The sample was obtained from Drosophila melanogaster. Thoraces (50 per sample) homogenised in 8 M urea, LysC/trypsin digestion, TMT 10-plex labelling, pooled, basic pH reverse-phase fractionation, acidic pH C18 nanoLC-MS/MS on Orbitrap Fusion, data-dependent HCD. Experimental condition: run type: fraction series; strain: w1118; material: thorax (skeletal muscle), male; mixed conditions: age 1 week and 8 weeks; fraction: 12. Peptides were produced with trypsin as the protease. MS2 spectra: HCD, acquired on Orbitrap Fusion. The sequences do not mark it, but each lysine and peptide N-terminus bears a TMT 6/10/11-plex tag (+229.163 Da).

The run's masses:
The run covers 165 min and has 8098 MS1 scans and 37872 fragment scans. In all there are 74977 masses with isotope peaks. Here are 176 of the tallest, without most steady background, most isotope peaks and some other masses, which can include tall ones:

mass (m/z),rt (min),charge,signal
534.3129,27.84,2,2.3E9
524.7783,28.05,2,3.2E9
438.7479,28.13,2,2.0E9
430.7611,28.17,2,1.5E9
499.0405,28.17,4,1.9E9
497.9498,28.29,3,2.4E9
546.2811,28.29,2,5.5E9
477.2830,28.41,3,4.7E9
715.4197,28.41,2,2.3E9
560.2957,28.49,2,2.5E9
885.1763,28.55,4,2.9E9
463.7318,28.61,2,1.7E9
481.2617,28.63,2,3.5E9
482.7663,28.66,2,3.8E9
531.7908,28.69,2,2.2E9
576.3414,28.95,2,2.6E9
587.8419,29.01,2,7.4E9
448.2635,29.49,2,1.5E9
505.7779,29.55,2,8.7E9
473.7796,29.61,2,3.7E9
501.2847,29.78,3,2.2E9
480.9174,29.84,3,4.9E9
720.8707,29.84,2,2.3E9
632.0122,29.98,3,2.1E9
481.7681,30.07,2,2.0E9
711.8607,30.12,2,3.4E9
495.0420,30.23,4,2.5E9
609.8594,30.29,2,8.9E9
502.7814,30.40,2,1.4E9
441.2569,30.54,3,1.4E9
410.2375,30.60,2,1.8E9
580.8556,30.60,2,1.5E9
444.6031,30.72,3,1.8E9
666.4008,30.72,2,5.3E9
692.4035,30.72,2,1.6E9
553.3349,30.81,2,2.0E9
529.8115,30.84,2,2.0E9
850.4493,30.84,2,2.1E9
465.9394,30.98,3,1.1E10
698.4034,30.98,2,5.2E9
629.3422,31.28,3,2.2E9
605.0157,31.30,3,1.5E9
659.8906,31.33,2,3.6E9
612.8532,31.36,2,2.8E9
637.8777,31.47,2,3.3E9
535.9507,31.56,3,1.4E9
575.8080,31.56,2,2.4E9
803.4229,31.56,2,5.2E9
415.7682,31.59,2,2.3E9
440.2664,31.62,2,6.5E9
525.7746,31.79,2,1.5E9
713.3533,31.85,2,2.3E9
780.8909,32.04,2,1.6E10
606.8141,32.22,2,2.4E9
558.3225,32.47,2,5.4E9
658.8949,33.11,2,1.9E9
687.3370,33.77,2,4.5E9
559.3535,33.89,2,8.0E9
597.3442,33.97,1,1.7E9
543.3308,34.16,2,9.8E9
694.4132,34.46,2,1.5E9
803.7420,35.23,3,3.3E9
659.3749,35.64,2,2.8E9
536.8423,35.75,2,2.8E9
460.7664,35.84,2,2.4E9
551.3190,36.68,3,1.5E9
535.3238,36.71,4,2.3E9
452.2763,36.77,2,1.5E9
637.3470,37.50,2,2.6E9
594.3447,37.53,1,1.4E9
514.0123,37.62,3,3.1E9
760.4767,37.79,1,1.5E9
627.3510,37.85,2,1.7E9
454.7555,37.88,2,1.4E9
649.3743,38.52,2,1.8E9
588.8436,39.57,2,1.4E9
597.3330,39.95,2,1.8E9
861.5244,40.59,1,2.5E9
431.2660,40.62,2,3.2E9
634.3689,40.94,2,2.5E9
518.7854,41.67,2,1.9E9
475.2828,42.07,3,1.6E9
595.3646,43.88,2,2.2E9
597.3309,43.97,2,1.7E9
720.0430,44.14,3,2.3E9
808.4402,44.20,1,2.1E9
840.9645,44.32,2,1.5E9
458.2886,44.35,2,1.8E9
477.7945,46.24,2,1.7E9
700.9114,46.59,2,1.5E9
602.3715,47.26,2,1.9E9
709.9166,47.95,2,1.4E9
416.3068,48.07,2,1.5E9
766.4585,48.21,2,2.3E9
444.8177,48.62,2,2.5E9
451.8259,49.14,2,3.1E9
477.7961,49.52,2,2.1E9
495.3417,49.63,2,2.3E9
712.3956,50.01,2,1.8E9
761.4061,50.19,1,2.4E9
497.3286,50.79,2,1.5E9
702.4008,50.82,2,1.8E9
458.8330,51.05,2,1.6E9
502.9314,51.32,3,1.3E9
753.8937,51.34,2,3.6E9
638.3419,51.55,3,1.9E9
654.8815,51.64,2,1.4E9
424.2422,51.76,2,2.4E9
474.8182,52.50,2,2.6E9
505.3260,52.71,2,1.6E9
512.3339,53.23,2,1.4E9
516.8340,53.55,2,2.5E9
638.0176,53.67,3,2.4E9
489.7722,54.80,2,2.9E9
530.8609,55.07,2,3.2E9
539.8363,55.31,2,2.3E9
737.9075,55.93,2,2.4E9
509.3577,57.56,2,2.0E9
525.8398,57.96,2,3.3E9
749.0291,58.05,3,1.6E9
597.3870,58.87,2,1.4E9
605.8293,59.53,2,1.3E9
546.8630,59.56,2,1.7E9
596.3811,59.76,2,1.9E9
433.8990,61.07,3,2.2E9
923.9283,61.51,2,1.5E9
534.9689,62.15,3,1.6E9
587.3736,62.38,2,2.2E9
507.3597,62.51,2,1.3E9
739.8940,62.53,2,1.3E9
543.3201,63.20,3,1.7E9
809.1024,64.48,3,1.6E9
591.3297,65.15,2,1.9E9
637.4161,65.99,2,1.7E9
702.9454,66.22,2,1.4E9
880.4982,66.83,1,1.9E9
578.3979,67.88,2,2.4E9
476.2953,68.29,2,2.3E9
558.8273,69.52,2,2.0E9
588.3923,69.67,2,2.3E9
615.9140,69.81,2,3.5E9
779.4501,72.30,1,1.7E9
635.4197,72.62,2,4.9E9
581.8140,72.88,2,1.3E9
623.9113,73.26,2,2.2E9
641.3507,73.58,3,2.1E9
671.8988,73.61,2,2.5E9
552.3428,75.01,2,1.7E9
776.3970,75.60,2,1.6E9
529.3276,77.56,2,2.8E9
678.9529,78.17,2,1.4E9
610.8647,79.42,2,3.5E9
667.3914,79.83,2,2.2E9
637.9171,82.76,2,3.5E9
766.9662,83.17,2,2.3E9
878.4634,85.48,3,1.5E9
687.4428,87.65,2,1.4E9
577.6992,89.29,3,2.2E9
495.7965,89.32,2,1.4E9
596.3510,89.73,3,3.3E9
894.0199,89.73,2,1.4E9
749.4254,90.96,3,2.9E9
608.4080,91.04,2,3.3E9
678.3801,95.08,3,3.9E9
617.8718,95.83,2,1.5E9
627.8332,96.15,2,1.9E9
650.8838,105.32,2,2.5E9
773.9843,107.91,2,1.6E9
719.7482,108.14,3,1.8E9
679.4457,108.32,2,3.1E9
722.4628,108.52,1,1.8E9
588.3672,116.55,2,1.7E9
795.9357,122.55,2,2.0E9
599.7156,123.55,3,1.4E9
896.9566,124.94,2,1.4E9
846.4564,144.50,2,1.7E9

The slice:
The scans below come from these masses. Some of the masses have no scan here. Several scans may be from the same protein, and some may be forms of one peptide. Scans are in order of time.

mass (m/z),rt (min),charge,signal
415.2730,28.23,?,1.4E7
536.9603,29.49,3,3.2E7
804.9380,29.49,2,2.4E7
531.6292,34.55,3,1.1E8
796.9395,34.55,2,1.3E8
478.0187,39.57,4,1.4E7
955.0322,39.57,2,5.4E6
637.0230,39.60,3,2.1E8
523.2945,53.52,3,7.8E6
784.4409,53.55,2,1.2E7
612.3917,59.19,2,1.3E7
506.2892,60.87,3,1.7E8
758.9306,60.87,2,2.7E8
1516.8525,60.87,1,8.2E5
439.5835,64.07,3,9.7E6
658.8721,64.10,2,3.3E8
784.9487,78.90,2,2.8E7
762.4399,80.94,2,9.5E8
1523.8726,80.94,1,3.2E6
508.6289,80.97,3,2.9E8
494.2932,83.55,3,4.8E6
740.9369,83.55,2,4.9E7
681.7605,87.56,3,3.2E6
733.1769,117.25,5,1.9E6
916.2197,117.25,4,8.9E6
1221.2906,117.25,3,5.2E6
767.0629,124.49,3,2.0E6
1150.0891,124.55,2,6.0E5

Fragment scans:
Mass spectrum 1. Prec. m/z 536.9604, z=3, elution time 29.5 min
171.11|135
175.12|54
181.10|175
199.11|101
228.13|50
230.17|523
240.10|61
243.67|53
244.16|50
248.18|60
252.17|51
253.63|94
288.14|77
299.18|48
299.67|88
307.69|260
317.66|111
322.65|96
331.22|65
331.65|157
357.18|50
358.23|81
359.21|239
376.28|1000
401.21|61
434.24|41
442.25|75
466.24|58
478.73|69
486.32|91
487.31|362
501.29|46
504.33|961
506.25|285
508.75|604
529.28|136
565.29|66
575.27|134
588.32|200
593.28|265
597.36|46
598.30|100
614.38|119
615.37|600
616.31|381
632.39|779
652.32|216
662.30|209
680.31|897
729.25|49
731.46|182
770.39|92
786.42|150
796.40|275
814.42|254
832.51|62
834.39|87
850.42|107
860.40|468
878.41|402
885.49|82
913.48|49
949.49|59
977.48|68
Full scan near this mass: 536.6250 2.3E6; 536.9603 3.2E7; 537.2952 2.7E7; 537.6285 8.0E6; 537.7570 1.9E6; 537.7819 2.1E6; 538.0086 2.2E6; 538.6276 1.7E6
Proposed peptide: EM[+15.9949]SSPTVQQK
Estimated probability: 99%
Interpreted peaks: 171.11 [int. PT-CO] | 181.10 [int. PT-H2O] | 199.11 [int. PT] | 228.13 [int. VQ] | 230.17 [tag ion] | 244.16 [y(2)-NH3^2] | 331.22 [a(1)] | 359.21 [b(1)] | 376.28 [y(1)] | 442.25 [b(2)-CH4SO] | 486.32 [y(2)-H2O] | 487.31 [y(2)-NH3] | 504.33 [y(2)] | 506.25 [b(2)] | 529.28 [b(3)-CH4SO] | 565.29 [a(3)] | 575.27 [b(3)-H2O] | 593.28 [b(3)] | 614.38 [y(3)-H2O] | 615.37 [y(3)-NH3] | 616.31 [b(4)-CH4SO] | 632.39 [y(3)] | 652.32 [a(4)] | 662.30 [b(4)-H2O] | 680.31 [b(4)] | 731.46 [y(4)] | 814.42 [b(6)-CH4SO] | 832.51 [y(5)] | 850.42 [a(6)] | 860.40 [b(6)-H2O] | 878.41 [b(6)] | 913.48 [b(7)-CH4SO] | 949.49 [a(7)] | 977.48 [b(7)]

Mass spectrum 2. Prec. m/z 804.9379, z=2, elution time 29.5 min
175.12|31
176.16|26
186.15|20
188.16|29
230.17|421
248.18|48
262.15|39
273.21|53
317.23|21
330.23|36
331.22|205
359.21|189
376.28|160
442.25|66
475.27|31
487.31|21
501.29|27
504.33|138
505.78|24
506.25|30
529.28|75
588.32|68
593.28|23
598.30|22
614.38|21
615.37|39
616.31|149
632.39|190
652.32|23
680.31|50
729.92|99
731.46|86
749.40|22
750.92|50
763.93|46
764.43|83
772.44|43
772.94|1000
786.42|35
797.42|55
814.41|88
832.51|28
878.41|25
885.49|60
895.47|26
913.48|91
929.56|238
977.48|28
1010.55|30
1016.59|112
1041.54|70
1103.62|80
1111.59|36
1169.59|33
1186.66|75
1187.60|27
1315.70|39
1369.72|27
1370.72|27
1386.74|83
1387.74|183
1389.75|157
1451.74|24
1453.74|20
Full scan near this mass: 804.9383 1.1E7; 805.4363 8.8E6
Same neutral mass as scan 1, in a different charge state and at about the same time. Recurring here: that scan's b(4), b(6), b(7), y(1), y(2), y(3), y(4) and y(5).
Proposed peptide: EM[+15.9949]SSPTVQQK
Estimated probability: 99%
Interpreted peaks: 230.17 [tag ion] | 331.22 [a(1)] | 359.21 [b(1)] | 376.28 [y(1)] | 442.25 [b(2)-CH4SO] | 487.31 [y(2)-NH3] | 504.33 [y(2)] | 506.25 [b(2)] | 529.28 [b(3)-CH4SO] | 593.28 [b(3)] | 614.38 [y(3)-H2O] | 615.37 [y(3)-NH3] | 616.31 [b(4)-CH4SO] | 632.39 [y(3)] | 652.32 [a(4)] | 680.31 [b(4)] | 731.46 [y(4)] | 772.94 [p-CH4SO^2] | 814.41 [b(6)-CH4SO] | 832.51 [y(5)] | 878.41 [b(6)] | 913.48 [b(7)-CH4SO] | 929.56 [y(6)] | 977.48 [b(7)] | 1016.59 [y(7)] | 1041.54 [b(8)-CH4SO] | 1103.62 [y(8)] | 1169.59 [b(9)-CH4SO] | 1186.66 [y(9)-CH4SO]

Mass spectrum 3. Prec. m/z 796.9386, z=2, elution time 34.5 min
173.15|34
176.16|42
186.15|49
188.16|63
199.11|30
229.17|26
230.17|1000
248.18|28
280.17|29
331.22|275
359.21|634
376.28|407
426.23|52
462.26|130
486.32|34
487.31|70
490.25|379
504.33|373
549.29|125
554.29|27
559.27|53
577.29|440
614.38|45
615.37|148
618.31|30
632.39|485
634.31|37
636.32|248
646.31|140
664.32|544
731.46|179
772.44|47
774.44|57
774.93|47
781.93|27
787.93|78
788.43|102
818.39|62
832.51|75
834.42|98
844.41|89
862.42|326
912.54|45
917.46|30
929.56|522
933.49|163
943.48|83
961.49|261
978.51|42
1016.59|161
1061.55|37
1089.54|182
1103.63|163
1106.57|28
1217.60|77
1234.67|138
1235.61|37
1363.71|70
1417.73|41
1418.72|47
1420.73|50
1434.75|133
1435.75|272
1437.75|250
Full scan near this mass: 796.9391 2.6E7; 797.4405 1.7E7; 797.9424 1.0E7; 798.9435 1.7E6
Compared with scan 1, this peptide measures about 16.00 Da lighter. Shared peaks include that scan's b(1), y(1), y(2), y(3), y(4) and y(5). Shifted by that mass: scan 1's b(2) to 490.25, b(3) to 577.29, b(4) to 664.32, b(6) to 862.42, b(7) to 961.49.
Proposed peptide: EMSSPTVQQK
Estimated probability: 99%
Interpreted peaks: 199.11 [int. PT] | 230.17 [tag ion] | 331.22 [a(1)] | 359.21 [b(1)] | 376.28 [y(1)] | 426.23 [int. PTVQ] | 462.26 [a(2)] | 486.32 [y(2)-H2O] | 487.31 [y(2)-NH3] | 490.25 [b(2)] | 504.33 [y(2)] | 549.29 [a(3)] | 554.29 [int. PTVQQ] | 559.27 [b(3)-H2O] | 577.29 [b(3)] | 614.38 [y(3)-H2O] | 615.37 [y(3)-NH3] | 632.39 [y(3)] | 636.32 [a(4)] | 646.31 [b(4)-H2O] | 664.32 [b(4)] | 731.46 [y(4)] | 787.93 [p-H2O^2] | 788.43 [p-NH3^2] | 832.51 [y(5)] | 834.42 [a(6)] | 844.41 [b(6)-H2O] | 862.42 [b(6)] | 912.54 [y(6)-NH3] | 929.56 [y(6)] | 933.49 [a(7)] | 943.48 [b(7)-H2O] | 961.49 [b(7)] | 1016.59 [y(7)] | 1061.55 [a(8)] | 1089.54 [b(8)] | 1103.63 [y(8)] | 1217.60 [b(9)] | 1234.67 [y(9)]

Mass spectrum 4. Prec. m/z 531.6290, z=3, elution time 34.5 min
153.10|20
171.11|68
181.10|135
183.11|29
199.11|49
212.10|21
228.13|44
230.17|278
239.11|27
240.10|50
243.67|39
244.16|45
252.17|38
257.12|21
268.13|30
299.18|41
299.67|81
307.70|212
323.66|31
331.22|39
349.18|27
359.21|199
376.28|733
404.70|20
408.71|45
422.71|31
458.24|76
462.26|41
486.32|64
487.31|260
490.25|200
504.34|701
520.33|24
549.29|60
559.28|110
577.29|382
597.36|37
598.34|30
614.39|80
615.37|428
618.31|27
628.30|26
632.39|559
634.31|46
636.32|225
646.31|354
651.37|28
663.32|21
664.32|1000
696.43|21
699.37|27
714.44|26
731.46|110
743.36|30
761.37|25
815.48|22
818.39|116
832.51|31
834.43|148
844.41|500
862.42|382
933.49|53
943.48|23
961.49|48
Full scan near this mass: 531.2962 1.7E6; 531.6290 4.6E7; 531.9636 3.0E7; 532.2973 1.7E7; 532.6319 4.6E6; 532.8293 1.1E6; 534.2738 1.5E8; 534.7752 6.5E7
The same neutral mass as scan 3, in a different charge state and at about the same time. The peaks in common include scan 3's b(4), b(6), b(7), y(1), y(2), y(3), y(4) and y(5).
Proposed peptide: EMSSPTVQQK
Estimated probability: 99%
Interpreted peaks: 171.11 [int. PT-CO] | 181.10 [int. PT-H2O] | 199.11 [int. PT] | 228.13 [int. VQ] | 230.17 [tag ion] | 244.16 [y(2)-NH3^2] | 257.12 [int. QQ] | 331.22 [a(1)] | 359.21 [b(1)] | 376.28 [y(1)] | 462.26 [a(2)] | 486.32 [y(2)-H2O] | 487.31 [y(2)-NH3] | 490.25 [b(2)] | 504.34 [y(2)] | 549.29 [a(3)] | 559.28 [b(3)-H2O] | 577.29 [b(3)] | 614.39 [y(3)-H2O] | 615.37 [y(3)-NH3] | 632.39 [y(3)] | 636.32 [a(4)] | 646.31 [b(4)-H2O] | 664.32 [b(4)] | 714.44 [y(4)-NH3] | 731.46 [y(4)] | 743.36 [b(5)-H2O] | 761.37 [b(5)] | 815.48 [y(5)-NH3] | 832.51 [y(5)] | 834.43 [a(6)] | 844.41 [b(6)-H2O] | 862.42 [b(6)] | 933.49 [a(7)] | 943.48 [b(7)-H2O] | 961.49 [b(7)]

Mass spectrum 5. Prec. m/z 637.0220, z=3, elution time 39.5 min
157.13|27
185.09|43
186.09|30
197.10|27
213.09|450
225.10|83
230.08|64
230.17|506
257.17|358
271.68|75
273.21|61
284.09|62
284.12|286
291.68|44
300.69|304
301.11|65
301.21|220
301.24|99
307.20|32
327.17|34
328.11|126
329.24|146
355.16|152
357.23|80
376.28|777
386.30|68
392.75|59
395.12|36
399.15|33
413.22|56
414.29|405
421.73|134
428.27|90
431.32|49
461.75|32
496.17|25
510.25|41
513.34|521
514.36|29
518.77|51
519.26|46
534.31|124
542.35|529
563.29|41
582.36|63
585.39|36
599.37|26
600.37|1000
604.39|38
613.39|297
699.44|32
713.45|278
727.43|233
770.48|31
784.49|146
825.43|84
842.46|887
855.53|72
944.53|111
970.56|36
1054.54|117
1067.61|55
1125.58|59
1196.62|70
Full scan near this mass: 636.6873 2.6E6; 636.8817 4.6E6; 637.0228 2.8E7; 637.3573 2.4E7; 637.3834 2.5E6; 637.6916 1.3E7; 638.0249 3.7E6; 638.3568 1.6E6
Proposed peptide: AIQANDPDAAISHK
Estimated probability: 99%
Interpreted peaks: 185.09 [int. DP-CO] | 186.09 [int. AN] | 197.10 [int. SH-CO] | 213.09 [int. DP] | 225.10 [int. SH] | 230.08 [int. ND] | 230.17 [tag ion] | 257.17 [y(2)^2] | 273.21 [a(1)] | 284.12 [int. PDA] | 291.68 [y(3)-H2O^2] | 300.69 [y(3)^2] | 301.11 [int. AND] | 301.21 [b(1)] | 328.11 [int. DPD] | 355.16 [int. PDAA] | 357.23 [y(4)^2] | 376.28 [y(1)] | 386.30 [a(2)] | 392.75 [y(5)^2] | 399.15 [int. DPDA] | 414.29 [b(2)] | 428.27 [y(6)^2] | 513.34 [y(2)] | 514.36 [a(3)] | 534.31 [y(8)^2] | 542.35 [b(3)] | 582.36 [y(3)-H2O] | 585.39 [a(4)] | 600.37 [y(3)] | 613.39 [b(4)] | 699.44 [a(5)] | 713.45 [y(4)] | 727.43 [b(5)] | 784.49 [y(5)] | 825.43 [b(6)-NH3] | 842.46 [b(6)] | 855.53 [y(6)] | 970.56 [y(7)] | 1054.54 [b(8)] | 1067.61 [y(8)] | 1125.58 [b(9)] | 1196.62 [b(10)]

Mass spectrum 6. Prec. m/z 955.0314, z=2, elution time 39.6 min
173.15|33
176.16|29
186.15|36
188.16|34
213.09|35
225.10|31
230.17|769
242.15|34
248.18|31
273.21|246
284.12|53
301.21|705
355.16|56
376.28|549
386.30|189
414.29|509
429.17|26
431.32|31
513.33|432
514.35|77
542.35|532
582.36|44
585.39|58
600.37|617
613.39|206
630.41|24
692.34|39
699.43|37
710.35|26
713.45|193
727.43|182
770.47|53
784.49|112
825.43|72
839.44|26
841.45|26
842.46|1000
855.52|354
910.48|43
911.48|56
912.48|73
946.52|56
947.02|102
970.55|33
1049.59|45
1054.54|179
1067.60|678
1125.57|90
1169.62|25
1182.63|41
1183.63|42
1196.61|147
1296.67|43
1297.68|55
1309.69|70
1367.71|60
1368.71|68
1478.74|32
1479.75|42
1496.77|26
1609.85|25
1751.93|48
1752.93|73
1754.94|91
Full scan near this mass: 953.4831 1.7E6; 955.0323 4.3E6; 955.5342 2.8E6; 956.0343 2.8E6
Same neutral mass as scan 5, in a different charge state and at about the same time. Shared peaks include that scan's y(1), y(2), y(3), y(4), y(5), y(6), y(7) and y(8).
Proposed peptide: AIQANDPDAAISHK
Estimated probability: 99%
Interpreted peaks: 213.09 [int. DP] | 225.10 [int. SH] | 230.17 [tag ion] | 242.15 [int. IQ] | 273.21 [a(1)] | 284.12 [int. PDA] | 301.21 [b(1)] | 355.16 [int. PDAA] | 376.28 [y(1)] | 386.30 [a(2)] | 414.29 [b(2)] | 429.17 [int. QAND] | 513.33 [y(2)] | 514.35 [a(3)] | 542.35 [b(3)] | 582.36 [y(3)-H2O] | 585.39 [a(4)] | 600.37 [y(3)] | 613.39 [b(4)] | 699.43 [a(5)] | 713.45 [y(4)] | 727.43 [b(5)] | 784.49 [y(5)] | 825.43 [b(6)-NH3] | 842.46 [b(6)] | 855.52 [y(6)] | 946.52 [p-NH3^2] | 947.02 [p-NH3^2 13C] | 970.55 [y(7)] | 1049.59 [y(8)-H2O] | 1054.54 [b(8)] | 1067.60 [y(8)] | 1125.57 [b(9)] | 1182.63 [y(9)] | 1183.63 [y(9) 13C] | 1196.61 [b(10)] | 1296.67 [y(10)] | 1297.68 [y(10) 13C] | 1309.69 [b(11)] | 1367.71 [y(11)] | 1368.71 [y(11) 13C] | 1478.74 [y(12)-NH3] | 1479.75 [y(12)-NH3 13C]

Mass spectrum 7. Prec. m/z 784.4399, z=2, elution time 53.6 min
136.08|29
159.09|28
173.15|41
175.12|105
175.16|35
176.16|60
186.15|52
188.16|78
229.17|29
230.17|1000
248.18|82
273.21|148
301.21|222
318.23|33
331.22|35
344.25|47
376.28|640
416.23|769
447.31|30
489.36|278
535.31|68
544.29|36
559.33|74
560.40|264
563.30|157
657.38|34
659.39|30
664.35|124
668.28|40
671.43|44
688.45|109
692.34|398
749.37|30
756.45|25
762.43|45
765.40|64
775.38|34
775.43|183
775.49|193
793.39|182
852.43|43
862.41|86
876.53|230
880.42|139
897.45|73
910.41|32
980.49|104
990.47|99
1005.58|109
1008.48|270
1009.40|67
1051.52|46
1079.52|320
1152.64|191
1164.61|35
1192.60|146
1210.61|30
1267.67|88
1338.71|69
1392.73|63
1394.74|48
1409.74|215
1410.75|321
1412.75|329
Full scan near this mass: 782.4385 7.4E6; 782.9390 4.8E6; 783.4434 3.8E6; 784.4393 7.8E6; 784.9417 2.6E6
Proposed peptide: ADFETSQALK
Estimated probability: 99%
Interpreted peaks: 230.17 [tag ion] | 273.21 [a(1)] | 301.21 [b(1)] | 376.28 [y(1)] | 416.23 [b(2)] | 489.36 [y(2)] | 535.31 [a(3)] | 560.40 [y(3)] | 563.30 [b(3)] | 664.35 [a(4)] | 671.43 [y(4)-NH3] | 688.45 [y(4)] | 692.34 [b(4)] | 765.40 [a(5)] | 775.38 [b(5)-H2O] | 775.43 [p-H2O^2] | 775.49 [y(5)] | 793.39 [b(5)] | 852.43 [a(6)] | 862.41 [b(6)-H2O] | 876.53 [y(6)] | 880.42 [b(6)] | 980.49 [a(7)] | 990.47 [b(7)-H2O] | 1005.58 [y(7)] | 1008.48 [b(7)] | 1051.52 [a(8)] | 1079.52 [b(8)] | 1152.64 [y(8)] | 1164.61 [a(9)] | 1192.60 [b(9)] | 1267.67 [y(9)]

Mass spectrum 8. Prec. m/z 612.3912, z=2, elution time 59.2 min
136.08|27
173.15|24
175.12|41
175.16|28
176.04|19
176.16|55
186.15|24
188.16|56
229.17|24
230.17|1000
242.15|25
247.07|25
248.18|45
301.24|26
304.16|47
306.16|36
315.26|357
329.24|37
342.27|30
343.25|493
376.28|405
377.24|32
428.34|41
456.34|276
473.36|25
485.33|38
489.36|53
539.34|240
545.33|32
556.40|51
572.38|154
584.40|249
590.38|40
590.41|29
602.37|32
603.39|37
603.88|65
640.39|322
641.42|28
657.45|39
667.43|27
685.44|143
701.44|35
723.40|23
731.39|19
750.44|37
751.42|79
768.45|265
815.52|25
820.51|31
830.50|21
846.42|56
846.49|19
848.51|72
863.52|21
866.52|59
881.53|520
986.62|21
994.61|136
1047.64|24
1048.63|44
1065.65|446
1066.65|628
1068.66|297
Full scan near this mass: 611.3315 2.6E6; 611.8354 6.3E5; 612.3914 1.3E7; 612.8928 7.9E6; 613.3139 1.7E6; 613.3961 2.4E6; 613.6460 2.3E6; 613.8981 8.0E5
Proposed peptide: LIAGTYK
Estimated probability: 95%
Interpreted peaks: 136.08 [Y immonium] | 230.17 [tag ion] | 242.15 [int. IAG] | 315.26 [a(1)] | 343.25 [b(1)] | 376.28 [y(1)] | 428.34 [a(2)] | 456.34 [b(2)] | 539.34 [y(2)] | 556.40 [a(4)] | 584.40 [b(4)] | 603.39 [p-H2O^2] | 603.88 [p-NH3^2] | 640.39 [y(3)] | 657.45 [a(5)] | 667.43 [b(5)-H2O] | 685.44 [b(5)] | 750.44 [y(5)-H2O] | 751.42 [y(5)-NH3] | 768.45 [y(5)] | 820.51 [a(6)] | 830.50 [b(6)-H2O] | 848.51 [b(6)] | 863.52 [y(6)-H2O] | 881.53 [y(6)]

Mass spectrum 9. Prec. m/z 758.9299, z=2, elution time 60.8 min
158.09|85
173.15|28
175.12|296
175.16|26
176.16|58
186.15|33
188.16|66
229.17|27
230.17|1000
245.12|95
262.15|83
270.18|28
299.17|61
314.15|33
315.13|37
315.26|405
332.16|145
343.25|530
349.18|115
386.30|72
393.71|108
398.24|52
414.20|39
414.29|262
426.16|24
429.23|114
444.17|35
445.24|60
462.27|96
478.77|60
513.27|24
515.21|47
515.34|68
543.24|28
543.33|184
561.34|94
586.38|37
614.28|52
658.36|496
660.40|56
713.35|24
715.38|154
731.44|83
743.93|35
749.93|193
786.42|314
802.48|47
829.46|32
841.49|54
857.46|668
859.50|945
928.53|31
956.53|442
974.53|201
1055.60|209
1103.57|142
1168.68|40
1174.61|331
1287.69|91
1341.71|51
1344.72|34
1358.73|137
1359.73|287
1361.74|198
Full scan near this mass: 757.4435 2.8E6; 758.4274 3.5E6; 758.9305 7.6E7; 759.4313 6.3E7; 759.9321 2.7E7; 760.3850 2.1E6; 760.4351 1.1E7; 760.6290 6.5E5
Proposed peptide: LAEDGAAVVISSR
Estimated probability: 99%
Interpreted peaks: 158.09 [y(1)-NH3] | 175.12 [y(1)] | 230.17 [tag ion] | 245.12 [y(2)-NH3] | 262.15 [y(2)] | 270.18 [int. AVV] | 299.17 [int. GAAV] | 315.13 [int. DGAA] | 315.26 [a(1)] | 332.16 [y(3)-NH3] | 343.25 [b(1)] | 349.18 [y(3)] | 386.30 [a(2)] | 414.29 [b(2)] | 445.24 [y(4)-NH3] | 462.27 [y(4)] | 478.77 [y(10)-H2O^2] | 515.34 [a(3)] | 543.33 [b(3)] | 561.34 [y(5)] | 658.36 [b(4)] | 660.40 [y(6)] | 715.38 [b(5)] | 731.44 [y(7)] | 749.93 [p-H2O^2] | 786.42 [b(6)] | 802.48 [y(8)] | 829.46 [a(7)] | 841.49 [y(9)-H2O] | 857.46 [b(7)] | 859.50 [y(9)] | 928.53 [a(8)] | 956.53 [b(8)] | 974.53 [y(10)] | 1055.60 [b(9)] | 1103.57 [y(11)] | 1168.68 [b(10)] | 1174.61 [y(12)]

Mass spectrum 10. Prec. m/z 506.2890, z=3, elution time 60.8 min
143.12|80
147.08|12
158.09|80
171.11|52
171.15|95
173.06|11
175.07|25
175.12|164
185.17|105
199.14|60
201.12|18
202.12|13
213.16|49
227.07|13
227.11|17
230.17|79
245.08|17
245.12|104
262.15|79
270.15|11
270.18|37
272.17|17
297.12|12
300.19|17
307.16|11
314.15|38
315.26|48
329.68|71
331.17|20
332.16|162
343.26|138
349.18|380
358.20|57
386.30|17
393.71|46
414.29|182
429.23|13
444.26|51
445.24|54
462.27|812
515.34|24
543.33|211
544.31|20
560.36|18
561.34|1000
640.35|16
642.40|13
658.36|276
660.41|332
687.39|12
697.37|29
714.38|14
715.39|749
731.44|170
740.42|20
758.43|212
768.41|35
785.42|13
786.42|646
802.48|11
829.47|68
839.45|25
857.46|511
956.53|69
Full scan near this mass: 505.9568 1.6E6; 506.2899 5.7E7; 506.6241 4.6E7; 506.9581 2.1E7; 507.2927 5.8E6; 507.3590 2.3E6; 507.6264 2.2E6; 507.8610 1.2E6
The same neutral mass as scan 9, in a different charge state and at about the same time. Recurring here: that scan's y(1), y(2), y(3), y(4), y(5), y(6), y(7) and y(8).
Proposed peptide: LAEDGAAVVISSR
Estimated probability: 99%
Interpreted peaks: 143.12 [int. AV-CO] | 147.08 [int. SS-CO] | 158.09 [y(1)-NH3] | 171.11 [int. AV] | 171.15 [int. VV-CO] | 173.06 [int. DG] | 175.07 [int. SS] | 175.12 [y(1)] | 185.17 [int. VI-CO] | 199.14 [int. VV] | 201.12 [int. IS] | 213.16 [int. VI] | 227.07 [int. ED-H2O] | 230.17 [tag ion] | 245.08 [int. ED] | 245.12 [y(2)-NH3] | 262.15 [y(2)] | 270.18 [int. AVV] | 300.19 [int. VIS] | 315.26 [a(1)] | 331.17 [y(3)-H2O] | 332.16 [y(3)-NH3] | 343.26 [b(1)] | 349.18 [y(3)] | 386.30 [a(2)] | 414.29 [b(2)] | 444.26 [y(4)-H2O] | 445.24 [y(4)-NH3] | 462.27 [y(4)] | 515.34 [a(3)] | 543.33 [b(3)] | 544.31 [y(5)-NH3] | 561.34 [y(5)] | 640.35 [b(4)-H2O] | 642.40 [y(6)-H2O] | 658.36 [b(4)] | 660.41 [y(6)] | 687.39 [a(5)] | 697.37 [b(5)-H2O] | 715.39 [b(5)] | 731.44 [y(7)] | 758.43 [a(6)] | 768.41 [b(6)-H2O] | 786.42 [b(6)] | 802.48 [y(8)] | 829.47 [a(7)] | 839.45 [b(7)-H2O] | 857.46 [b(7)] | 956.53 [b(8)]

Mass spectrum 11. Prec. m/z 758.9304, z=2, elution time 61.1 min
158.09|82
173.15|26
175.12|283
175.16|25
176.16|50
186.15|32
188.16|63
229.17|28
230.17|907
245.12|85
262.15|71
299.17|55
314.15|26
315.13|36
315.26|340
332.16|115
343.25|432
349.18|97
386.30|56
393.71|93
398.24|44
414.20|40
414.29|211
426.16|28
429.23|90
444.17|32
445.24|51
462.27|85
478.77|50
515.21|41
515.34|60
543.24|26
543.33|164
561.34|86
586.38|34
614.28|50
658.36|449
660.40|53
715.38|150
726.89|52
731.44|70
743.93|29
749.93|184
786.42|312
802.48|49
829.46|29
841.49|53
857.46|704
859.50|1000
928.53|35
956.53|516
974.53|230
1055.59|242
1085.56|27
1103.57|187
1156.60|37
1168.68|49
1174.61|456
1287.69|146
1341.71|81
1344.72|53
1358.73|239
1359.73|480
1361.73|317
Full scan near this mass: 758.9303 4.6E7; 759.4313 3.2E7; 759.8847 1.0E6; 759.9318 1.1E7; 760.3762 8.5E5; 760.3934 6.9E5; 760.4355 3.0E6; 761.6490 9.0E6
Same precursor as scan 9 and at about the same time. Recurring here: scan 9's y(5), y(6), y(7), y(8), y(9), y(10), y(11) and y(12).
Proposed peptide: LAEDGAAVVISSR
Estimated probability: 99%
Interpreted peaks: 158.09 [y(1)-NH3] | 175.12 [y(1)] | 230.17 [tag ion] | 245.12 [y(2)-NH3] | 262.15 [y(2)] | 299.17 [int. GAAV] | 315.13 [int. DGAA] | 315.26 [a(1)] | 332.16 [y(3)-NH3] | 343.25 [b(1)] | 349.18 [y(3)] | 386.30 [a(2)] | 414.29 [b(2)] | 445.24 [y(4)-NH3] | 462.27 [y(4)] | 478.77 [y(10)-H2O^2] | 515.34 [a(3)] | 543.33 [b(3)] | 561.34 [y(5)] | 658.36 [b(4)] | 660.40 [y(6)] | 715.38 [b(5)] | 731.44 [y(7)] | 749.93 [p-H2O^2] | 786.42 [b(6)] | 802.48 [y(8)] | 829.46 [a(7)] | 841.49 [y(9)-H2O] | 857.46 [b(7)] | 859.50 [y(9)] | 928.53 [a(8)] | 956.53 [b(8)] | 974.53 [y(10)] | 1055.59 [b(9)] | 1085.56 [y(11)-H2O] | 1103.57 [y(11)] | 1156.60 [y(12)-H2O] | 1168.68 [b(10)] | 1174.61 [y(12)]

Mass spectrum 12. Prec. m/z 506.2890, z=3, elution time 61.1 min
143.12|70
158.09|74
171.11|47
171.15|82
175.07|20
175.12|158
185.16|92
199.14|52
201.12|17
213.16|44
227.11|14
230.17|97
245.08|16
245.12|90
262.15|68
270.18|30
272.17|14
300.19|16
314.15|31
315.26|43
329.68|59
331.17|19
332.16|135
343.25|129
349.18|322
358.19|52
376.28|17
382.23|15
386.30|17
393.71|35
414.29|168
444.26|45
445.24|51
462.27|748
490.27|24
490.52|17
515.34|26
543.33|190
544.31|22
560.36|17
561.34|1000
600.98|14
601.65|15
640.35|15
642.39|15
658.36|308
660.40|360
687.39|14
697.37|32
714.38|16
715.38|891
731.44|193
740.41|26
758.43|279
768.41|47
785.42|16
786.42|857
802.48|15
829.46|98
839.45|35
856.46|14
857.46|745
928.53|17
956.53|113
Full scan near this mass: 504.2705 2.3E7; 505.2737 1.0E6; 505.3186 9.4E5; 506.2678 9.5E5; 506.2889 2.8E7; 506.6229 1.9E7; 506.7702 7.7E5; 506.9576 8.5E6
The same precursor as scan 10 and at about the same time. Shared peaks include that scan's y(1), y(2), y(3), y(4), y(5), y(6), y(7) and y(8).
Proposed peptide: LAEDGAAVVISSR
Estimated probability: 99%
Interpreted peaks: 143.12 [int. AV-CO] | 158.09 [y(1)-NH3] | 171.11 [int. AV] | 171.15 [int. VV-CO] | 175.07 [int. SS] | 175.12 [y(1)] | 185.16 [int. VI-CO] | 199.14 [int. VV] | 201.12 [int. IS] | 213.16 [int. VI] | 230.17 [tag ion] | 245.08 [int. ED] | 245.12 [y(2)-NH3] | 262.15 [y(2)] | 270.18 [int. AVV] | 300.19 [int. VIS] | 315.26 [a(1)] | 331.17 [y(3)-H2O] | 332.16 [y(3)-NH3] | 343.25 [b(1)] | 349.18 [y(3)] | 386.30 [a(2)] | 414.29 [b(2)] | 444.26 [y(4)-H2O] | 445.24 [y(4)-NH3] | 462.27 [y(4)] | 515.34 [a(3)] | 543.33 [b(3)] | 544.31 [y(5)-NH3] | 561.34 [y(5)] | 640.35 [b(4)-H2O] | 642.39 [y(6)-H2O] | 658.36 [b(4)] | 660.40 [y(6)] | 687.39 [a(5)] | 697.37 [b(5)-H2O] | 715.38 [b(5)] | 731.44 [y(7)] | 758.43 [a(6)] | 768.41 [b(6)-H2O] | 786.42 [b(6)] | 802.48 [y(8)] | 829.46 [a(7)] | 839.45 [b(7)-H2O] | 857.46 [b(7)] | 928.53 [a(8)] | 956.53 [b(8)]

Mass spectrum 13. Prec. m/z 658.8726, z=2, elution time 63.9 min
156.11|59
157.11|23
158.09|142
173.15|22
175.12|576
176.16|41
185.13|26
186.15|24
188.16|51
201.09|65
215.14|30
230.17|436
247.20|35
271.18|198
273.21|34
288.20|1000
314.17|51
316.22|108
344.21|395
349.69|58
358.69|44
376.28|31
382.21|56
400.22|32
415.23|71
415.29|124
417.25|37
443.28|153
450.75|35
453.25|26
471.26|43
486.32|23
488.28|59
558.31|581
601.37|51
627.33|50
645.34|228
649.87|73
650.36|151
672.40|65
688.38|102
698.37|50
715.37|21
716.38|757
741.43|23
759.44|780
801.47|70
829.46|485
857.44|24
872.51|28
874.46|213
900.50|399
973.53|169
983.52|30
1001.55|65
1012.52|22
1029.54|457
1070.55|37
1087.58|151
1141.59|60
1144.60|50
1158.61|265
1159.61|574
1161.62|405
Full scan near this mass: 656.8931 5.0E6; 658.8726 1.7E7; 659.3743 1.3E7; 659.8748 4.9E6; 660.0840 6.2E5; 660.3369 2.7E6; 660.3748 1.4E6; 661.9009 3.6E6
Proposed peptide: NVDSALAELR
Estimated probability: 99%
Interpreted peaks: 157.11 [y(1)-H2O] | 158.09 [y(1)-NH3] | 175.12 [y(1)] | 185.13 [int. AL] | 201.09 [int. AE] | 230.17 [tag ion] | 271.18 [y(2)-NH3] | 288.20 [y(2)] | 314.17 [int. LAE] | 316.22 [a(1)] | 344.21 [b(1)] | 400.22 [y(3)-NH3] | 415.29 [a(2)] | 417.25 [y(3)] | 443.28 [b(2)] | 471.26 [y(4)-NH3] | 488.28 [y(4)] | 558.31 [b(3)] | 601.37 [y(5)] | 627.33 [b(4)-H2O] | 645.34 [b(4)] | 649.87 [p-H2O^2] | 650.36 [p-NH3^2] | 672.40 [y(6)] | 688.38 [a(5)] | 698.37 [b(5)-H2O] | 716.38 [b(5)] | 741.43 [y(7)-H2O] | 759.44 [y(7)] | 801.47 [a(6)] | 829.46 [b(6)] | 857.44 [y(8)-NH3] | 872.51 [a(7)] | 874.46 [y(8)] | 900.50 [b(7)] | 973.53 [y(9)] | 1001.55 [a(8)] | 1012.52 [b(8)-NH3] | 1029.54 [b(8)]

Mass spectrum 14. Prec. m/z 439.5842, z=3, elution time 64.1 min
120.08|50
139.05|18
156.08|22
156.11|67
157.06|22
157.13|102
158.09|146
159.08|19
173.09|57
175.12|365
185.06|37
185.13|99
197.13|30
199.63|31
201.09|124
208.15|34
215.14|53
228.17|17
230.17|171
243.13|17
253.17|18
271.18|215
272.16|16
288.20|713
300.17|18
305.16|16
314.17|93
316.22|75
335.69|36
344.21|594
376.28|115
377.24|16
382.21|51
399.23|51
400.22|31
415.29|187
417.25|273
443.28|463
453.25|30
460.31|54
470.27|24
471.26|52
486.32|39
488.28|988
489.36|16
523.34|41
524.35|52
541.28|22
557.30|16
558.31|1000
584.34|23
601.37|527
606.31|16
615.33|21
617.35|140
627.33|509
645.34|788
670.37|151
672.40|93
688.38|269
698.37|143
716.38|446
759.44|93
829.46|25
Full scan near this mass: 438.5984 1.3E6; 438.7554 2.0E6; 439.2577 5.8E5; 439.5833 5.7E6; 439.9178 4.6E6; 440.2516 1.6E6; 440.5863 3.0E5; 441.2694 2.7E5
The same neutral mass as scan 13, in a different charge state and at about the same time. The peaks in common include that scan's b(6), y(1), y(2), y(3), y(4), y(5), y(6) and y(7).
Proposed peptide: NVDSALAELR
Estimated probability: 99%
Interpreted peaks: 157.13 [int. AL-CO] | 158.09 [y(1)-NH3] | 159.08 [int. SA] | 173.09 [int. AE-CO] | 175.12 [y(1)] | 185.13 [int. AL] | 201.09 [int. AE] | 215.14 [int. EL-CO] | 230.17 [tag ion] | 243.13 [int. EL] | 271.18 [y(2)-NH3] | 272.16 [int. SAL] | 288.20 [y(2)] | 314.17 [int. LAE] | 316.22 [a(1)] | 344.21 [b(1)] | 399.23 [y(3)-H2O] | 400.22 [y(3)-NH3] | 415.29 [a(2)] | 417.25 [y(3)] | 443.28 [b(2)] | 470.27 [y(4)-H2O] | 471.26 [y(4)-NH3] | 488.28 [y(4)] | 541.28 [b(3)-NH3] | 558.31 [b(3)] | 584.34 [y(5)-NH3] | 601.37 [y(5)] | 617.35 [a(4)] | 627.33 [b(4)-H2O] | 645.34 [b(4)] | 672.40 [y(6)] | 688.38 [a(5)] | 698.37 [b(5)-H2O] | 716.38 [b(5)] | 759.44 [y(7)] | 829.46 [b(6)]

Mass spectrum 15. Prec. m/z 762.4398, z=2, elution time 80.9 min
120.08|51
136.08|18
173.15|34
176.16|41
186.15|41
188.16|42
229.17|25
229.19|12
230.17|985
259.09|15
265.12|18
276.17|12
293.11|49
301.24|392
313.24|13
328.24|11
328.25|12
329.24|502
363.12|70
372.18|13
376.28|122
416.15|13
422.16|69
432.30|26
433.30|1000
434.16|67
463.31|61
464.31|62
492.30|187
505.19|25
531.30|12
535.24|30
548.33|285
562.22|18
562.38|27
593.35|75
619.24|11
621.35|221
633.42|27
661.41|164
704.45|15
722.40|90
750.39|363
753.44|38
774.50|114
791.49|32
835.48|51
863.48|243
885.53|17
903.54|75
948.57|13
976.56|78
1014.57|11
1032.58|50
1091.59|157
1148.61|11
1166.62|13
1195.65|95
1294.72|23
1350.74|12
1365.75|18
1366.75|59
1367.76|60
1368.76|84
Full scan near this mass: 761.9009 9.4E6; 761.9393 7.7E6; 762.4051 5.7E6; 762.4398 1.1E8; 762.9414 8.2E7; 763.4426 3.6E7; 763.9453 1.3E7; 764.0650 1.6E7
Proposed peptide: YVEELLDGK
Estimated probability: 45%
Other possibilities: VYEELLGDK (prob. 20%); YVEELLGDK (prob. 10%)
Interpreted peaks, assuming the first: 136.08 [Y immonium] | 230.17 [tag ion] | 259.09 [int. EE] | 372.18 [int. EEL] | 376.28 [y(1)] | 433.30 [y(2)] | 464.31 [a(2)] | 492.30 [b(2)] | 531.30 [y(3)-NH3] | 548.33 [y(3)] | 593.35 [a(3)] | 621.35 [b(3)] | 661.41 [y(4)] | 722.40 [a(4)] | 750.39 [b(4)] | 753.44 [p-H2O^2] | 774.50 [y(5)] | 835.48 [a(5)] | 863.48 [b(5)] | 885.53 [y(6)-H2O] | 903.54 [y(6)] | 948.57 [a(6)] | 976.56 [b(6)] | 1014.57 [y(7)-H2O] | 1032.58 [y(7)] | 1091.59 [b(7)] | 1148.61 [b(8)]

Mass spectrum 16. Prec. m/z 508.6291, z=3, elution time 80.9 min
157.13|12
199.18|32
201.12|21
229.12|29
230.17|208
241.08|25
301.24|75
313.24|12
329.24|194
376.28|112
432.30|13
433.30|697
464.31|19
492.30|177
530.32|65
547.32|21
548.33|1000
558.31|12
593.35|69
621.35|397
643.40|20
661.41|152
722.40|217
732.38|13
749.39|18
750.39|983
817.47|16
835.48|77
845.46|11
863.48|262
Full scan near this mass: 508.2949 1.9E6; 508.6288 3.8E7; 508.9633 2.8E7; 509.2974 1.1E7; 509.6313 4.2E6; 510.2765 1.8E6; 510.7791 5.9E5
Proposed peptide: YVEELLGDK
Estimated probability: 85%
Other possibilities: YVEELLDGK (prob. 10%)
Interpreted peaks, assuming the first: 201.12 [int. VE-CO] | 229.12 [int. VE] | 230.17 [tag ion] | 376.28 [y(1)] | 464.31 [a(2)] | 492.30 [b(2)] | 530.32 [y(3)-H2O] | 548.33 [y(3)] | 593.35 [a(3)] | 621.35 [b(3)] | 643.40 [y(4)-H2O] | 661.41 [y(4)] | 722.40 [a(4)] | 732.38 [b(4)-H2O] | 750.39 [b(4)] | 835.48 [a(5)] | 845.46 [b(5)-H2O] | 863.48 [b(5)]

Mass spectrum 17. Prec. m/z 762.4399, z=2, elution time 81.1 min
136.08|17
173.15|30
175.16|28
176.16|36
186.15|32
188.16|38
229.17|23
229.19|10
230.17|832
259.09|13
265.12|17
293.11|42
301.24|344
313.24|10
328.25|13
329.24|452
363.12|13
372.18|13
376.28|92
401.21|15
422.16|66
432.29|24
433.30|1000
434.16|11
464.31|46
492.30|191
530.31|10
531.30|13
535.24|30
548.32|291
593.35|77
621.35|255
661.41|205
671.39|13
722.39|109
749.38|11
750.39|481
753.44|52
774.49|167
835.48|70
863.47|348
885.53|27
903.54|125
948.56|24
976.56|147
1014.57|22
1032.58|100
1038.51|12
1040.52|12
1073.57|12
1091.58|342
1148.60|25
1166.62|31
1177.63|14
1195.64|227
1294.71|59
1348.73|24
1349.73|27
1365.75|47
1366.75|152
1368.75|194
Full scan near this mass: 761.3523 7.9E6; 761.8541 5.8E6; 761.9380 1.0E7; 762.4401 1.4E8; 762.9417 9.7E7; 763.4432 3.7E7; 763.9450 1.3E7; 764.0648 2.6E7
Proposed peptide: YVEELLDGK
Estimated probability: 45%
Other possibilities: VYEELLGDK (prob. 25%)
Interpreted peaks, assuming the first: 136.08 [Y immonium] | 230.17 [tag ion] | 259.09 [int. EE] | 372.18 [int. EEL] | 376.28 [y(1)] | 433.30 [y(2)] | 464.31 [a(2)] | 492.30 [b(2)] | 530.31 [y(3)-H2O] | 531.30 [y(3)-NH3] | 548.32 [y(3)] | 593.35 [a(3)] | 621.35 [b(3)] | 661.41 [y(4)] | 722.39 [a(4)] | 750.39 [b(4)] | 753.44 [p-H2O^2] | 774.49 [y(5)] | 835.48 [a(5)] | 863.47 [b(5)] | 885.53 [y(6)-H2O] | 903.54 [y(6)] | 948.56 [a(6)] | 976.56 [b(6)] | 1014.57 [y(7)-H2O] | 1032.58 [y(7)] | 1073.57 [b(7)-H2O] | 1091.58 [b(7)] | 1148.60 [b(8)]

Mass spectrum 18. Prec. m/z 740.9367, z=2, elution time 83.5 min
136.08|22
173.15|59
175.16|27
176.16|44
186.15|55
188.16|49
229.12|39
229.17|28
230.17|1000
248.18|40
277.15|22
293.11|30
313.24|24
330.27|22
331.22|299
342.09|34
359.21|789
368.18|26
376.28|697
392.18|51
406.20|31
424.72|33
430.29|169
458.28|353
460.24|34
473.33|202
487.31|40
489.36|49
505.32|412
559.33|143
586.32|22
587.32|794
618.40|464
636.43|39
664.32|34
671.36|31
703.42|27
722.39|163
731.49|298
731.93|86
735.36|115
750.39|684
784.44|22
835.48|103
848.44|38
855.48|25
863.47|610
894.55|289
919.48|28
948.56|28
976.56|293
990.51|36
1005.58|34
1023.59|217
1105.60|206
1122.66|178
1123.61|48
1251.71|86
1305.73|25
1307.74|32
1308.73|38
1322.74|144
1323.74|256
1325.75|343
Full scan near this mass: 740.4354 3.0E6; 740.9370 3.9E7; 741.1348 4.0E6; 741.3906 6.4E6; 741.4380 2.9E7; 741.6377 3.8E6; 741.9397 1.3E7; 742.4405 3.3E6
Proposed peptide: EVEYLLEK
Estimated probability: 99%
Interpreted peaks: 136.08 [Y immonium] | 229.12 [int. VE] | 230.17 [tag ion] | 277.15 [int. YL] | 293.11 [int. EY] | 331.22 [a(1)] | 359.21 [b(1)] | 376.28 [y(1)] | 392.18 [int. VEY] | 406.20 [int. EYL] | 430.29 [a(2)] | 458.28 [b(2)] | 487.31 [y(2)-H2O] | 505.32 [y(2)] | 559.33 [a(3)] | 587.32 [b(3)] | 618.40 [y(3)] | 722.39 [a(4)] | 731.49 [y(4)] | 731.93 [p-H2O^2] | 750.39 [b(4)] | 835.48 [a(5)] | 863.47 [b(5)] | 894.55 [y(5)] | 948.56 [a(6)] | 976.56 [b(6)] | 1005.58 [y(6)-H2O] | 1023.59 [y(6)] | 1105.60 [b(7)] | 1122.66 [y(7)]

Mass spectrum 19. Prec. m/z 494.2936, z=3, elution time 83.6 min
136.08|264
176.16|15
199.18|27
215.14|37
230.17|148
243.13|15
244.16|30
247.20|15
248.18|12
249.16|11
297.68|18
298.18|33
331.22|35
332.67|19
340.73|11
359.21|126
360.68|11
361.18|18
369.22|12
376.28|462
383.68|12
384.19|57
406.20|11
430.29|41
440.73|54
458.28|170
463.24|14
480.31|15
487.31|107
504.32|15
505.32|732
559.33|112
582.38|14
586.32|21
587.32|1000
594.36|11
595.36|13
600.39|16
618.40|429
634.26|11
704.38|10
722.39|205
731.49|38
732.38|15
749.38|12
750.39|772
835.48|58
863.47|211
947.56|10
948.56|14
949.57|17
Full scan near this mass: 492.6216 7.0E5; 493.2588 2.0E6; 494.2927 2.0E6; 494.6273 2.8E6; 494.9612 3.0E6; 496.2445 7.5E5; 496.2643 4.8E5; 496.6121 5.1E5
Same neutral mass as scan 18, in a different charge state and at about the same time. The peaks in common include that scan's b(2), b(3), b(4), b(5), y(1), y(2), y(3) and y(4).
Proposed peptide: EVEYLLEK
Estimated probability: 99%
Interpreted peaks: 136.08 [Y immonium] | 215.14 [int. LE-CO] | 230.17 [tag ion] | 243.13 [int. LE] | 244.16 [y(2)-H2O^2] | 331.22 [a(1)] | 359.21 [b(1)] | 376.28 [y(1)] | 406.20 [int. EYL] | 430.29 [a(2)] | 458.28 [b(2)] | 487.31 [y(2)-H2O] | 505.32 [y(2)] | 559.33 [a(3)] | 587.32 [b(3)] | 600.39 [y(3)-H2O] | 618.40 [y(3)] | 722.39 [a(4)] | 731.49 [y(4)] | 732.38 [b(4)-H2O] | 750.39 [b(4)] | 835.48 [a(5)] | 863.47 [b(5)]

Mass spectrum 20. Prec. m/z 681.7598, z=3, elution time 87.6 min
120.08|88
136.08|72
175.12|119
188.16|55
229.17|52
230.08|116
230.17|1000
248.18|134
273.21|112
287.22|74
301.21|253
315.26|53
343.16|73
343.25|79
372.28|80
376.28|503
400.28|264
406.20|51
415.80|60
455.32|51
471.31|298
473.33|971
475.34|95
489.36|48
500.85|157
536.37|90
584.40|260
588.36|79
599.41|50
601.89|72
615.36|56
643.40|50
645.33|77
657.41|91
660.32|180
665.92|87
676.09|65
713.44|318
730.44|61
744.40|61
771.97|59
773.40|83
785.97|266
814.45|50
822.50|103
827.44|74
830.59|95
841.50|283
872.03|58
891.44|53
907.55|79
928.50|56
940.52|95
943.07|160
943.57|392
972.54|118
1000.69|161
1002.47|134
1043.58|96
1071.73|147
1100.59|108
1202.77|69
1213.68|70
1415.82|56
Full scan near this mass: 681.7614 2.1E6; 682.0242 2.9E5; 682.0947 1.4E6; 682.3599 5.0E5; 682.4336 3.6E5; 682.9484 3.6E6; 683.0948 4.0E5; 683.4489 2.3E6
Proposed peptide: AVALEQMAGLKPK
Estimated probability: 99%
Interpreted peaks: 230.17 [tag ion] | 273.21 [a(1)] | 301.21 [b(1)] | 372.28 [a(2)] | 376.28 [y(1)] | 400.28 [b(2)] | 415.80 [y(3)^2] | 455.32 [y(2)-H2O] | 471.31 [b(3)] | 473.33 [y(2)] | 500.85 [y(5)^2] | 536.37 [y(6)^2] | 584.40 [b(4)] | 599.41 [int. AGLK] | 601.89 [y(7)^2] | 665.92 [y(8)^2] | 676.09 [p-NH3^3] | 713.44 [b(5)] | 730.44 [y(9)^2] | 785.97 [b(11)^2] | 822.50 [y(11)^2] | 830.59 [y(3)] | 841.50 [b(6)] | 872.03 [y(12)^2] | 972.54 [b(7)] | 1000.69 [y(5)] | 1043.58 [b(8)] | 1071.73 [y(6)] | 1100.59 [b(9)] | 1202.77 [y(7)] | 1213.68 [b(10)]

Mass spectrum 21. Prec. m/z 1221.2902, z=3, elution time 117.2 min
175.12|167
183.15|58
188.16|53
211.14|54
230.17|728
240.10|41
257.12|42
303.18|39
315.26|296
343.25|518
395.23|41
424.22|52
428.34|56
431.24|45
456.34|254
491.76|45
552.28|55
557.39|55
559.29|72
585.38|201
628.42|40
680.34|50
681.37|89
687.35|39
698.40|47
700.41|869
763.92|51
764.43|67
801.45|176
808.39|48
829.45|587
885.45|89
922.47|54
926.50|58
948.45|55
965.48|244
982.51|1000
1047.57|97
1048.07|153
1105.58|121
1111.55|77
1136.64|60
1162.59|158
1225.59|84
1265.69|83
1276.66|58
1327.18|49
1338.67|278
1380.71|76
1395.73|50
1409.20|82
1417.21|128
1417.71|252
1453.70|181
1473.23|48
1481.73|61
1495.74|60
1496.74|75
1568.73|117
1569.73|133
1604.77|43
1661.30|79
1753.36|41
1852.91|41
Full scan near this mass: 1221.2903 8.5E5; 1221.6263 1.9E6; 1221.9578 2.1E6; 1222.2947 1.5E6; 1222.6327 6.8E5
Proposed peptide: LLEDEPPLSFRPLLEDDDINEPPTQQQQR
Estimated probability: 99%
Interpreted peaks: 175.12 [y(1)] | 183.15 [int. PL-CO] | 211.14 [int. PL] | 230.17 [tag ion] | 257.12 [int. QQ] | 303.18 [y(2)] | 315.26 [a(1)] | 343.25 [b(1)] | 395.23 [int. PPLS] | 424.22 [int. PPTQ] | 428.34 [a(2)] | 431.24 [y(3)] | 456.34 [b(2)] | 491.76 [y(8)^2] | 552.28 [int. PPTQQ] | 557.39 [a(3)] | 559.29 [y(4)] | 585.38 [b(3)] | 680.34 [int. PPTQQQ] | 687.35 [y(5)] | 698.40 [int. PPLSFR] | 700.41 [b(4)] | 763.92 [b(11)^2] | 764.43 [b(11)^2 13C] | 801.45 [a(5)] | 829.45 [b(5)] | 885.45 [y(7)] | 926.50 [b(6)] | 965.48 [y(8)-NH3] | 982.51 [y(8)] | 1047.57 [b(16)^2] | 1048.07 [b(16)^2 13C] | 1111.55 [y(9)] | 1136.64 [b(8)] | 1162.59 [b(18)^2] | 1225.59 [y(10)] | 1338.67 [y(11)] | 1417.21 [y(24)^2] | 1417.71 [y(24)^2 13C] | 1453.70 [y(12)] | 1473.23 [y(25)-NH3^2] | 1481.73 [y(25)^2] | 1568.73 [y(13)] | 1569.73 [y(13) 13C]

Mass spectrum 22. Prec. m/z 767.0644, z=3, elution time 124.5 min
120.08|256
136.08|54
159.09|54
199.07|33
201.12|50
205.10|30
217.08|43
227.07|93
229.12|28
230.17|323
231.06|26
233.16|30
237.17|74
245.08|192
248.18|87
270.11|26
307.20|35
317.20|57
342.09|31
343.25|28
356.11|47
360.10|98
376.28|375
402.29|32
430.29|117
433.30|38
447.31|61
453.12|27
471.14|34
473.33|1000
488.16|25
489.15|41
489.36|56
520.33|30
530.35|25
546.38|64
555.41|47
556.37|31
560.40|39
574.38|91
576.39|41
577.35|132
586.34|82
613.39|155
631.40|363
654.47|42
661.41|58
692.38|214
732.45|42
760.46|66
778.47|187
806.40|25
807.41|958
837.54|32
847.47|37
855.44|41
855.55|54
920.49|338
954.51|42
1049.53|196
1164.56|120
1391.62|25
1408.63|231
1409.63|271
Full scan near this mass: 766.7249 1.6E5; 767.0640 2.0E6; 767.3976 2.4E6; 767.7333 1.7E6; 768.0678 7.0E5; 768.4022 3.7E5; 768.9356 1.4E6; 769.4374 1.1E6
Proposed peptide: SLFDDIEDEDLFGTPK
Estimated probability: 99%
Interpreted peaks: 120.08 [F immonium] | 201.12 [int. DI-CO] | 205.10 [int. FG] | 217.08 [int. ED-CO] | 227.07 [int. ED-H2O] | 229.12 [int. DI] | 230.17 [tag ion] | 231.06 [int. DD] | 237.17 [y(2)^2] | 245.08 [int. ED] | 307.20 [y(4)-H2O^2] | 317.20 [b(1)] | 342.09 [int. DED-H2O] | 360.10 [int. DED] | 376.28 [y(1)] | 402.29 [a(2)] | 430.29 [b(2)] | 473.33 [y(2)] | 489.15 [int. EDED] | 556.37 [y(3)-H2O] | 574.38 [y(3)] | 577.35 [b(3)] | 613.39 [y(4)-H2O] | 631.40 [y(4)] | 692.38 [b(4)] | 760.46 [y(5)-H2O] | 778.47 [y(5)] | 807.41 [b(5)] | 920.49 [b(6)] | 1049.53 [b(7)] | 1164.56 [b(8)] | 1408.63 [b(10)] | 1409.63 [b(10) 13C]

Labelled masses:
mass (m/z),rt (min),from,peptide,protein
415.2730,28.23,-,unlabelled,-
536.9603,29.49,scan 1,EM[+15.9949]SSPTVQQK,sls (or a close relative)
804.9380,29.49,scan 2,EM[+15.9949]SSPTVQQK,sls (or a close relative)
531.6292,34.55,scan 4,EMSSPTVQQK,sls (or a close relative)
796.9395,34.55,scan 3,EMSSPTVQQK,sls (or a close relative)
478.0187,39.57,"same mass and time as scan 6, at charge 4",AIQANDPDAAISHK,bsf
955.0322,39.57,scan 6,AIQANDPDAAISHK,bsf
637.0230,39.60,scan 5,AIQANDPDAAISHK,bsf
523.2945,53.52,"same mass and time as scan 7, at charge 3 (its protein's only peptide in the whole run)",ADFETSQALK,Axs (rests on one peptide)
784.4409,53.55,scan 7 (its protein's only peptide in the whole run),ADFETSQALK,Axs (rests on one peptide)
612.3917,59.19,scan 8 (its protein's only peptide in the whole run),LIAGTYK,sowah (rests on one peptide)
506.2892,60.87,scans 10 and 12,LAEDGAAVVISSR,Dhrs4
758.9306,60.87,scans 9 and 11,LAEDGAAVVISSR,Dhrs4
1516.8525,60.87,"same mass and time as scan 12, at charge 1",LAEDGAAVVISSR,Dhrs4
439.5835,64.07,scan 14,NVDSALAELR,Dhrs4
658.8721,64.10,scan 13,NVDSALAELR,Dhrs4
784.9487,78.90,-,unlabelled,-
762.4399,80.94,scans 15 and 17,YVEELLDGK (only a guess),-
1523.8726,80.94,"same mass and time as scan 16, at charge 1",YVEELLGDK,bsf
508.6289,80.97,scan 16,YVEELLGDK,bsf
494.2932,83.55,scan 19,EVEYLLEK,a variant or close relative of sls
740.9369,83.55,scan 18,EVEYLLEK,a variant or close relative of sls
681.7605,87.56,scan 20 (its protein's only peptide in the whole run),AVALEQMAGLKPK,HIPP1 (rests on one peptide)
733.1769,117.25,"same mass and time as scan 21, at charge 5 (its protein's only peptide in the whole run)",LLEDEPPLSFRPLLEDDDINEPPTQQQQR,Tret1 (rests on one peptide)
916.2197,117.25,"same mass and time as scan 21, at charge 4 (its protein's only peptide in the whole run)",LLEDEPPLSFRPLLEDDDINEPPTQQQQR,Tret1 (rests on one peptide)
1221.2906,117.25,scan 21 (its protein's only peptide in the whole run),LLEDEPPLSFRPLLEDDDINEPPTQQQQR,Tret1 (rests on one peptide)
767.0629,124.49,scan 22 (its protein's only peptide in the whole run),SLFDDIEDEDLFGTPK,FAM21 (rests on one peptide)
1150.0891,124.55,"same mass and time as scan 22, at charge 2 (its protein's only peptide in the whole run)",SLFDDIEDEDLFGTPK,FAM21 (rests on one peptide)

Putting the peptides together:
- Scans 1, 2, 3, 4, 18 and 19: 2 peptides of Isoform B of Titin (sls, Q9I7U4-3) or of its close relatives.
- Scans 5, 6 and 16: 2 peptides of Leucine-rich PPR motif-containing protein, mitochondrial (bsf, Q9VJ86). These scans cover residues 1078-1091 and 1124-1132 of its 1412 residues.
- Scans 9, 10, 11, 12, 13 and 14: 2 peptides of Dehydrogenase/reductase 4 (Dhrs4, Q9VRJ4). These scans cover residues 91-103 and 107-116 of its 317 residues.